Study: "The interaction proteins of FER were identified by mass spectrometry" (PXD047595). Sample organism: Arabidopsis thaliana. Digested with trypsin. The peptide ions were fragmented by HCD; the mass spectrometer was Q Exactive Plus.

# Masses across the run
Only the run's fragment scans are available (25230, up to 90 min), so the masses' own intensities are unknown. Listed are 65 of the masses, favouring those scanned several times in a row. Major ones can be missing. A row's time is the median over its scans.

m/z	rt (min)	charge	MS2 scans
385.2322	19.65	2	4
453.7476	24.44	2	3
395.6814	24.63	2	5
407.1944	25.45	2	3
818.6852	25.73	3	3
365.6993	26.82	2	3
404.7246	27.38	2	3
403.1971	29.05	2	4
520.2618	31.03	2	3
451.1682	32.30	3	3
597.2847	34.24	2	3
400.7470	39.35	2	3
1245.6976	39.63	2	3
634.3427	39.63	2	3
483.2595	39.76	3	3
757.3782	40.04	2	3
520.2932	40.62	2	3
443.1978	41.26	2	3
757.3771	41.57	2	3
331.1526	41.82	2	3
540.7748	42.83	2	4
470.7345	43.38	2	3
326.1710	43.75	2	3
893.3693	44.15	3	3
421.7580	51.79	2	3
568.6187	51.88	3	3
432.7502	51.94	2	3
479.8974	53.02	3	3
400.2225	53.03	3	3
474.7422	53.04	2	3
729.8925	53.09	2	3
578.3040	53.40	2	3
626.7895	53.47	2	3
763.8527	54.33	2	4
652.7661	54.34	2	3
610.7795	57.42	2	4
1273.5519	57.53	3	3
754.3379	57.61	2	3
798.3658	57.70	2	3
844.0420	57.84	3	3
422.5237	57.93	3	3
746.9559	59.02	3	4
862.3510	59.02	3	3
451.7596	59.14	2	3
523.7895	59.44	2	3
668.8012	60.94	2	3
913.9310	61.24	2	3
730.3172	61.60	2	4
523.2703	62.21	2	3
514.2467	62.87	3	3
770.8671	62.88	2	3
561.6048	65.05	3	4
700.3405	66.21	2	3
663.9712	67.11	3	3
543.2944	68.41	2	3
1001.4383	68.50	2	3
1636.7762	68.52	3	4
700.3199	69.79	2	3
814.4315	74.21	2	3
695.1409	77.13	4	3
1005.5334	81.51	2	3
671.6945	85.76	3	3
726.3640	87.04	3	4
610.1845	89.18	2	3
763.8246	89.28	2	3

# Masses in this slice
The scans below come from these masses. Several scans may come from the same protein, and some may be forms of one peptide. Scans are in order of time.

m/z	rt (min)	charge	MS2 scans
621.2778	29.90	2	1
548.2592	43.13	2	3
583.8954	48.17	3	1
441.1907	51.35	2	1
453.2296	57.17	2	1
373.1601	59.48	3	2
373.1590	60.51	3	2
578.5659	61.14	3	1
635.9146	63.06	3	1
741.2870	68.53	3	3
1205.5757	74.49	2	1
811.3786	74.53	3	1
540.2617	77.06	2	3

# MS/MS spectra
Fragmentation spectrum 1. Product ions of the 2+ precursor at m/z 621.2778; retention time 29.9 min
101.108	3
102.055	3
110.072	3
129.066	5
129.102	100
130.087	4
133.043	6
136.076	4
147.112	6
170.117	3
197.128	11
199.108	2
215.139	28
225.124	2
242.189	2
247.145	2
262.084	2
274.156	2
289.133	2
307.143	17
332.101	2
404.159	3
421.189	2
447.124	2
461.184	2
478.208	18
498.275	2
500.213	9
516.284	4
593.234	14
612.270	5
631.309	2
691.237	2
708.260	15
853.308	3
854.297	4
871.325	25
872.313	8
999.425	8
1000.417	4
Peak annotations: 101.108 [imm(K)], 102.055 [a1], 129.102 [y1-H2O], 130.087 [y1-NH3], 133.043 [imm(C(cam))], 136.076 [imm(Y)], 147.112 [y1], 215.139 [a2], 225.124 [b2-H2O], 289.133 [y2-H2O], 307.143 [y2], 332.101 [int(GNC[Carbamidomethyl])], 404.159 [y3-NH3], 421.189 [y3], 461.184 [y4-NH3], 478.208 [y4], 500.213 [y8(2+)], 516.284 [b4-H2O], 593.234 [y5], 612.270 [parent-H2O(2+)], 631.309 [b5-H2O], 691.237 [y6-NH3], 708.260 [y6], 853.308 [y7-H2O], 854.297 [y7-NH3], 871.325 [y7], 999.425 [y8]
Top candidate: EIKYDDGNC[Carbamidomethyl]K, confident, 99%
Source protein: Receptor-like protein kinase FERONIA (FER, Q9SCZ4)

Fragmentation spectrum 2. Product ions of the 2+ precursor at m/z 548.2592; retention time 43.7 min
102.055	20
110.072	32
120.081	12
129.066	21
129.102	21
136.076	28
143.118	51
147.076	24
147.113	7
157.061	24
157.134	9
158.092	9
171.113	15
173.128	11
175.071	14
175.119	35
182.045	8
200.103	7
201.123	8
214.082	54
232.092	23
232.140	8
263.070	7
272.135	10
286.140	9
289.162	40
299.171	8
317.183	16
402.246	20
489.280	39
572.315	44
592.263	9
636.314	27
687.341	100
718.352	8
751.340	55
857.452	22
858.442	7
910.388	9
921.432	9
Peak annotations: 143.118 [int(GI-CO)], 147.076 [a2], 157.061 [b2-H2O], 158.092 [y1-NH3], 171.113 [int(GI)], 173.128 [int(SI-CO)], 175.071 [b2], 175.119 [y1], 201.123 [int(SI)], 214.082 [b3-H2O], 232.092 [b3], 232.140 [y2], 263.070 [int(DM[Oxidation])], 272.135 [y3-NH3], 286.140 [int(GID)], 289.162 [y3], 402.246 [y4], 489.280 [y5], 572.315 [y6-CH4SO], 636.314 [y6], 687.341 [y7-CH4SO], 751.340 [y7], 857.452 [y9-CH4SO]
Top candidate: SSGIDM[Oxidation]SIGGR, confident, 99%
Source protein: Receptor-like protein kinase FERONIA (FER, Q9SCZ4)

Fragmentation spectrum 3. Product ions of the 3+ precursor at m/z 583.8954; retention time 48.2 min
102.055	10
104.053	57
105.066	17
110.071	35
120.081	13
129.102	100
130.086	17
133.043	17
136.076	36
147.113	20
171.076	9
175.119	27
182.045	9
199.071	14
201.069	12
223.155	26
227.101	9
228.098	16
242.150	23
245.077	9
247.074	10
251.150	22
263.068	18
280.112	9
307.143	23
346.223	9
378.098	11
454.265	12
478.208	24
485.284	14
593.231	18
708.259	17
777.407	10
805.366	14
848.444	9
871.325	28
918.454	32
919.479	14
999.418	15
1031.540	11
Against scan 1, this peptide measures about 508.12 Da heavier. Recurring here: that scan's y1, y2, y4, y5, y6, y7 and y8.
Peak annotations: 102.055 [imm(E)], 104.053 [imm(M)], 129.102 [y1-H2O], 130.086 [y1-NH3], 133.043 [imm(C(cam))], 136.076 [imm(Y)], 147.113 [y1], 247.074 [b2], 307.143 [y2], 378.098 [int(DM[Oxidation]D)], 478.208 [y4], 593.231 [y5], 708.259 [y6], 871.325 [y7], 999.418 [y8]
Top candidate: MDM[Oxidation]DEIKYDDGNC[Carbamidomethyl]K, tentative, 55%; or M[Oxidation]DMDEIKYDDGNC[Carbamidomethyl]K, tentative, 45%
These differ only in where the modification sits.
Source protein: Receptor-like protein kinase FERONIA (FER, Q9SCZ4)

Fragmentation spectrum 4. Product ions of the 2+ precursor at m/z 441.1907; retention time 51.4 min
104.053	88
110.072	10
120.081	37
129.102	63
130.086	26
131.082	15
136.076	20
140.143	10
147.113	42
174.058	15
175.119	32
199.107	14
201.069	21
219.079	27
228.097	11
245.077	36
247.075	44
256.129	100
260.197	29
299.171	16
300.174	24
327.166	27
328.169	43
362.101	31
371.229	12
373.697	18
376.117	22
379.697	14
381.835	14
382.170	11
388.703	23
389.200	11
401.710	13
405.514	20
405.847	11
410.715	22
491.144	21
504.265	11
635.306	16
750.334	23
Peak annotations: 104.053 [imm(M)], 129.102 [y1-H2O], 130.086 [y1-NH3], 147.113 [y1], 219.079 [a2], 247.075 [b2], 260.197 [y2], 362.101 [int(DMD)], 371.229 [y3-H2O], 376.117 [int(MDE)], 491.144 [int(DMDE)], 504.265 [y4], 635.306 [y5], 750.334 [y6]
Top candidate: MDMDEIK, confident, 99%
Source protein: Receptor-like protein kinase FERONIA (FER, Q9SCZ4)

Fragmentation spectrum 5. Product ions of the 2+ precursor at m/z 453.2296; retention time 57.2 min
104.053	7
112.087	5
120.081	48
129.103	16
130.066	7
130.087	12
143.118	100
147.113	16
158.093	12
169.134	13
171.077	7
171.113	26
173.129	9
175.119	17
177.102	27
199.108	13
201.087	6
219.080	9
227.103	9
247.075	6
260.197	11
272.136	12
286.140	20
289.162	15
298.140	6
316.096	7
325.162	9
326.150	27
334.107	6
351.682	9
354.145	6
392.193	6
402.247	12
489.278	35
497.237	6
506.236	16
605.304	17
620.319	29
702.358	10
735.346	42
Compared with scan 2, this peptide measures about 190.06 Da lighter. Shared peaks include scan 2's y1, y3, y4 and y5.
Peak annotations: 104.053 [imm(M)], 112.087 [imm(R-NH3)], 143.118 [a2], 158.093 [y1-NH3], 171.113 [b2], 175.119 [y1], 219.080 [int(MS)], 247.075 [int(DM)], 272.136 [y3-NH3], 286.140 [b3], 289.162 [y3], 316.096 [int(DMS-H2O)], 334.107 [int(DMS)], 402.247 [y4], 489.278 [y5], 620.319 [y6], 735.346 [y7]
Top candidate: GIDMSIGGR, confident, 99%
Source protein: Receptor-like protein kinase FERONIA (FER, Q9SCZ4)

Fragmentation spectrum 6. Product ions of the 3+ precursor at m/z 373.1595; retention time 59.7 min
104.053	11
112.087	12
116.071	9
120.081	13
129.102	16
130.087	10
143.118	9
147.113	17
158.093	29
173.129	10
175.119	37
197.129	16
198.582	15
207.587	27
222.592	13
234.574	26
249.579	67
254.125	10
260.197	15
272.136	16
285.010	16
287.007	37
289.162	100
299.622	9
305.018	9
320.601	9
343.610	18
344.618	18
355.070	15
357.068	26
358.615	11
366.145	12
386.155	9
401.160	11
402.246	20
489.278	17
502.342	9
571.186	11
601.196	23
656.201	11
Peak annotations: 104.053 [imm(M)], 112.087 [imm(R-NH3)], 158.093 [y1-NH3], 175.119 [y1], 272.136 [y3-NH3], 289.162 [y3], 402.246 [y4], 489.278 [y5]
Top candidate: SSGIDMSIGGR with a calcium ion in place of two protons (+37.947 Da) (unlocalised), tentative, 40%
Source protein: Receptor-like protein kinase FERONIA (FER, Q9SCZ4), if the peptide is right

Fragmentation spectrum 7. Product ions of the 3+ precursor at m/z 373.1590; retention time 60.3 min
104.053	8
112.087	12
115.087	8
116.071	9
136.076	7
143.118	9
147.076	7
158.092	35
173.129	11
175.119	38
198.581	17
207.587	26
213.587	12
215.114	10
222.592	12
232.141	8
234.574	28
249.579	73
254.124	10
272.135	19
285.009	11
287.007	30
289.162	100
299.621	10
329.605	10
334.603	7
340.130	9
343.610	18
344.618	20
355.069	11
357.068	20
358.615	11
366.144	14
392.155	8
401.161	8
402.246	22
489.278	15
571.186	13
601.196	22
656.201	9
Relative to scan 2, this peptide measures about 21.95 Da heavier. The peaks in common include that scan's y1, y2, y3, y4 and y5.
Peak annotations: 104.053 [imm(M)], 112.087 [imm(R-NH3)], 147.076 [a2], 158.092 [y1-NH3], 175.119 [y1], 215.114 [y2-NH3], 232.141 [y2], 272.135 [y3-NH3], 289.162 [y3], 402.246 [y4], 489.278 [y5]
Top candidate: SSGIDMSIGGR with a calcium ion in place of two protons (+37.947 Da); the site is not settled, fairly confident, 90%
Source protein: Receptor-like protein kinase FERONIA (FER, Q9SCZ4)

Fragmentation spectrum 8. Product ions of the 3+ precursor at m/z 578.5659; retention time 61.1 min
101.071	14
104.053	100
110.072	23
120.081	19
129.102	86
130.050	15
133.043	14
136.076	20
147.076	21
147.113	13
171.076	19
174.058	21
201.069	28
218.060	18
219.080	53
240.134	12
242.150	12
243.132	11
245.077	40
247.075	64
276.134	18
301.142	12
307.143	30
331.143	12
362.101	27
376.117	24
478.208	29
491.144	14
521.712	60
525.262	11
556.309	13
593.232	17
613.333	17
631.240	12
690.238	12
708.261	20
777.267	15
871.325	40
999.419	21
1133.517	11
Compared with scan 1, this peptide measures about 492.13 Da heavier. Recurring here: that scan's y1, y2, y4, y5, y6, y7 and y8.
Peak annotations: 104.053 [imm(M)], 129.102 [y1-H2O], 133.043 [imm(C(cam))], 136.076 [imm(Y)], 147.113 [y1], 219.080 [a2], 243.132 [int(EI)], 245.077 [int(DE)], 247.075 [b2], 307.143 [y2], 362.101 [int(DMD)], 376.117 [int(MDE)], 478.208 [y4], 491.144 [int(DMDE)], 593.232 [y5], 708.261 [y6], 871.325 [y7], 999.419 [y8]
Top candidate: MDMDEIKYDDGNC[Carbamidomethyl]K, confident, 99%
Source protein: Receptor-like protein kinase FERONIA (FER, Q9SCZ4)

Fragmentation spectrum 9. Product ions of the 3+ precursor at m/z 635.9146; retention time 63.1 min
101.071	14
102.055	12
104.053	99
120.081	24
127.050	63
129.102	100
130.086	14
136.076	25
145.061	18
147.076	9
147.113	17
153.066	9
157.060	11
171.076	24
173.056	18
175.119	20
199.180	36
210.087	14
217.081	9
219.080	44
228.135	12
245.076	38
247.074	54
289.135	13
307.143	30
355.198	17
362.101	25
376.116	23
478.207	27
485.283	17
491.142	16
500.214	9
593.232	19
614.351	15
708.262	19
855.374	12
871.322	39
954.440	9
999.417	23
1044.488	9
Compared with scan 8, this peptide measures about 172.05 Da heavier. The peaks in common include that scan's y1, y2, y4, y5, y6, y7 and y8.
Peak annotations: 102.055 [imm(E)], 104.053 [imm(M)], 129.102 [y1-H2O], 130.086 [y1-NH3], 136.076 [imm(Y)], 145.061 [a2], 147.113 [y1], 173.056 [b2], 289.135 [y2-H2O], 307.143 [y2], 362.101 [int(DMD)], 376.116 [int(MDE)], 478.207 [y4], 491.142 [int(DMDE)], 500.214 [y8(2+)], 593.232 [y5], 708.262 [y6], 871.322 [y7], 999.417 [y8]
Top candidate: GDMDMDEIKYDDGNC[Carbamidomethyl]K, confident, 99%
Source protein: Receptor-like protein kinase FERONIA (FER, Q9SCZ4)

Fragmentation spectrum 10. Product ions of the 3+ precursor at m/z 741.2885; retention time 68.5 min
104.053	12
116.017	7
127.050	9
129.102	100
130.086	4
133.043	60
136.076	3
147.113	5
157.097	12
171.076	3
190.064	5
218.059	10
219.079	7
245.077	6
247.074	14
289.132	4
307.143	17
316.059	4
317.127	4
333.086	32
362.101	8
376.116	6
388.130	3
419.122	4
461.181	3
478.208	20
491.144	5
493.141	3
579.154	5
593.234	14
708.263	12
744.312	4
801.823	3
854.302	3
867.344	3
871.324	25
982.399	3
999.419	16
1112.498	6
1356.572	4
Against scan 9, the neutral mass is about 316.12 Da heavier. The peaks in common include scan 9's y1, y2, y4, y5, y6, y7 and y8.
Peak annotations: 104.053 [imm(M)], 129.102 [a2], 130.086 [y1-NH3], 133.043 [imm(C(cam))], 136.076 [imm(Y)], 147.113 [y1], 157.097 [b2], 190.064 [int(C[Carbamidomethyl]G-CO)], 218.059 [int(C[Carbamidomethyl]G)], 219.079 [int(DM-CO)], 245.077 [int(DE)], 247.074 [int(DM)], 289.132 [a3], 307.143 [y2], 317.127 [b3], 333.086 [int(C[Carbamidomethyl]GD)], 362.101 [int(DMD)], 376.116 [int(MDE)], 419.122 [int(GDMD)], 461.181 [y4-NH3], 478.208 [y4], 491.144 [int(DMDE)], 493.141 [int(DMDM)], 593.234 [y5], 708.263 [y6], 744.312 [y12(2+)], 801.823 [y13(2+)], 854.302 [y7-NH3], 867.344 [y14(2+)], 871.324 [y7], 982.399 [y8-NH3], 999.419 [y8], 1112.498 [y9], 1356.572 [y11]
Top candidate: GVC[Carbamidomethyl]GDMDMDEIKYDDGNC[Carbamidomethyl]K, confident, 99%
Source protein: Receptor-like protein kinase FERONIA (FER, Q9SCZ4)

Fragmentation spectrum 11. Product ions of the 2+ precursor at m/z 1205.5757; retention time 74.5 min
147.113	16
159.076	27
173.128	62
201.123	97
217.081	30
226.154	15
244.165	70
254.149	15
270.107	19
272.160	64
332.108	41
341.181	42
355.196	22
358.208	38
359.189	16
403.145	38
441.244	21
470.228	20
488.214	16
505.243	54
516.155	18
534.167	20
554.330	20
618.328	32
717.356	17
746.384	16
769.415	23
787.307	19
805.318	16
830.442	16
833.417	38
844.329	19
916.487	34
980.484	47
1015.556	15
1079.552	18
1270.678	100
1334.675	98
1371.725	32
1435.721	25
Peak annotations: 147.113 [y1], 159.076 [int(AS)], 173.128 [a2], 201.123 [b2], 217.081 [int(SE)], 226.154 [y2-H2O], 244.165 [y2], 254.149 [b3-H2O], 272.160 [b3], 332.108 [int(SED)], 341.181 [b4-H2O], 355.196 [int(PSAV)], 358.208 [y3], 359.189 [b4], 403.145 [int(ASED)], 441.244 [y4-CH4SO], 470.228 [b5-H2O], 488.214 [y4-NH3], 505.243 [y4], 554.330 [y5-CH4SO], 618.328 [y5], 746.384 [y6], 769.415 [y7-CH4SO], 787.307 [b8-H2O], 805.318 [b8], 833.417 [y7], 844.329 [b9-H2O], 916.487 [y8-CH4SO], 980.484 [y8], 1015.556 [y9-CH4SO], 1079.552 [y9], 1270.678 [y12-CH4SO], 1334.675 [y12], 1371.725 [y13-CH4SO], 1435.721 [y13]
Top candidate: SLASEDSDGLTPSAVFSQIM[Oxidation]NPK, confident, 99%
Source protein: Receptor-like protein kinase FERONIA (FER, Q9SCZ4)

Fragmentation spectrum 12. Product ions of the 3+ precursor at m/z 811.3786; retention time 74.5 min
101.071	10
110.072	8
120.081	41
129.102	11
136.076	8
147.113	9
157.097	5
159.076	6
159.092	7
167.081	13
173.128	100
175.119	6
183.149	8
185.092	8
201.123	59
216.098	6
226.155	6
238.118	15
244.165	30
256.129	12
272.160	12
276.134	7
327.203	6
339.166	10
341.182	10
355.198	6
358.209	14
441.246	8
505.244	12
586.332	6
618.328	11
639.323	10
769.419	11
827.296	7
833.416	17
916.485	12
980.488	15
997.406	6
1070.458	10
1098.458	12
Relative to scan 11, the neutral mass is about 21.98 Da heavier. The peaks in common include that scan's b3, y1, y2, y3, y4, y5, y7 and y8. Moved by the same mass: that scan's b8 to 827.296.
Peak annotations: 101.071 [imm(Q)], 120.081 [imm(F)], 129.102 [y1-H2O], 147.113 [y1], 157.097 [int(PS-CO)], 159.076 [int(AS)], 167.081 [int(PS-H2O)], 173.128 [a2], 185.092 [int(PS)], 201.123 [b2], 216.098 [int(SQ)], 226.155 [y2-H2O], 238.118 [int(PSA-H2O)], 244.165 [y2], 256.129 [int(PSA)], 272.160 [b3], 341.182 [b4-H2O], 355.198 [int(PSAV)], 358.209 [y3], 441.246 [y4-CH4SO], 505.244 [y4], 618.328 [y5], 769.419 [y7-CH4SO], 827.296 [b8], 833.416 [y7], 916.485 [y8-CH4SO], 980.488 [y8], 997.406 [b10], 1070.458 [a11], 1098.458 [b11]
Top candidate: SLASEDSDGLTPSAVFSQIM[Oxidation]NPK plus a sodium ion in place of a proton (+21.982 Da), site not determined, fairly confident, 90%
Source protein: Receptor-like protein kinase FERONIA (FER, Q9SCZ4)

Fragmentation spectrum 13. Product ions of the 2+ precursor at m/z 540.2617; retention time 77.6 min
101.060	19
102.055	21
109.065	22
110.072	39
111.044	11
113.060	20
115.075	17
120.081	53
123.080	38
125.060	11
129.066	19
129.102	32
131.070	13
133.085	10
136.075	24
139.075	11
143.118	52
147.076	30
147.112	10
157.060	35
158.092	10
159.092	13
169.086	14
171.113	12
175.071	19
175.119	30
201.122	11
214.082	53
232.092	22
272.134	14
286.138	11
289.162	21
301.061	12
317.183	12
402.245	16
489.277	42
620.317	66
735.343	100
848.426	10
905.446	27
Compared with scan 2, this peptide measures about 15.99 Da lighter. The peaks in common include that scan's b2, b3, y1, y3, y4 and y5. Moved by the same mass: that scan's y6 to 620.317, y7 to 735.343.
Peak annotations: 143.118 [int(GI-CO)], 147.076 [a2], 157.060 [b2-H2O], 158.092 [y1-NH3], 171.113 [int(GI)], 175.071 [b2], 175.119 [y1], 201.122 [int(SI)], 214.082 [b3-H2O], 232.092 [b3], 272.134 [y3-NH3], 286.138 [int(GID)], 289.162 [y3], 402.245 [y4], 489.277 [y5], 620.317 [y6], 735.343 [y7], 848.426 [y8], 905.446 [y9]
Top candidate: SSGIDMSIGGR, confident, 99%
Source protein: Receptor-like protein kinase FERONIA (FER, Q9SCZ4)

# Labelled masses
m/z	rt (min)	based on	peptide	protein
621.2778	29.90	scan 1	EIKYDDGNC[Carbamidomethyl]K	FER
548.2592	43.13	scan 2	SSGIDM[Oxidation]SIGGR	FER
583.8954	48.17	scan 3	MDM[Oxidation]DEIKYDDGNC[Carbamidomethyl]K (site uncertain)	FER
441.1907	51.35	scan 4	MDMDEIK	FER
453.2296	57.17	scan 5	GIDMSIGGR	FER
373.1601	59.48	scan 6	SSGIDMSIGGR + a calcium ion in place of two protons (+37.947 Da) (site open) (only a guess)	FER, if the peptide is right
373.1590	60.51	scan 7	SSGIDMSIGGR plus a calcium ion in place of two protons (+37.947 Da), site not determined	FER
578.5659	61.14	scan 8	MDMDEIKYDDGNC[Carbamidomethyl]K	FER
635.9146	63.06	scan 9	GDMDMDEIKYDDGNC[Carbamidomethyl]K	FER
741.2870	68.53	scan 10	GVC[Carbamidomethyl]GDMDMDEIKYDDGNC[Carbamidomethyl]K	FER
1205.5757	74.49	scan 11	SLASEDSDGLTPSAVFSQIM[Oxidation]NPK	FER
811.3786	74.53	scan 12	SLASEDSDGLTPSAVFSQIM[Oxidation]NPK + a sodium ion in place of a proton (+21.982 Da) (site open)	FER
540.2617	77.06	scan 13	SSGIDMSIGGR	FER

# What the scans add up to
- Scans 1, 2, 3, 4, 5, 7, 8, 9, 10, 11, 12 and 13: 8 peptides of Receptor-like protein kinase FERONIA (FER, Q9SCZ4). These scans cover residues 823-841 and 860-893 of its 895 residues. Scan 6 may belong here too.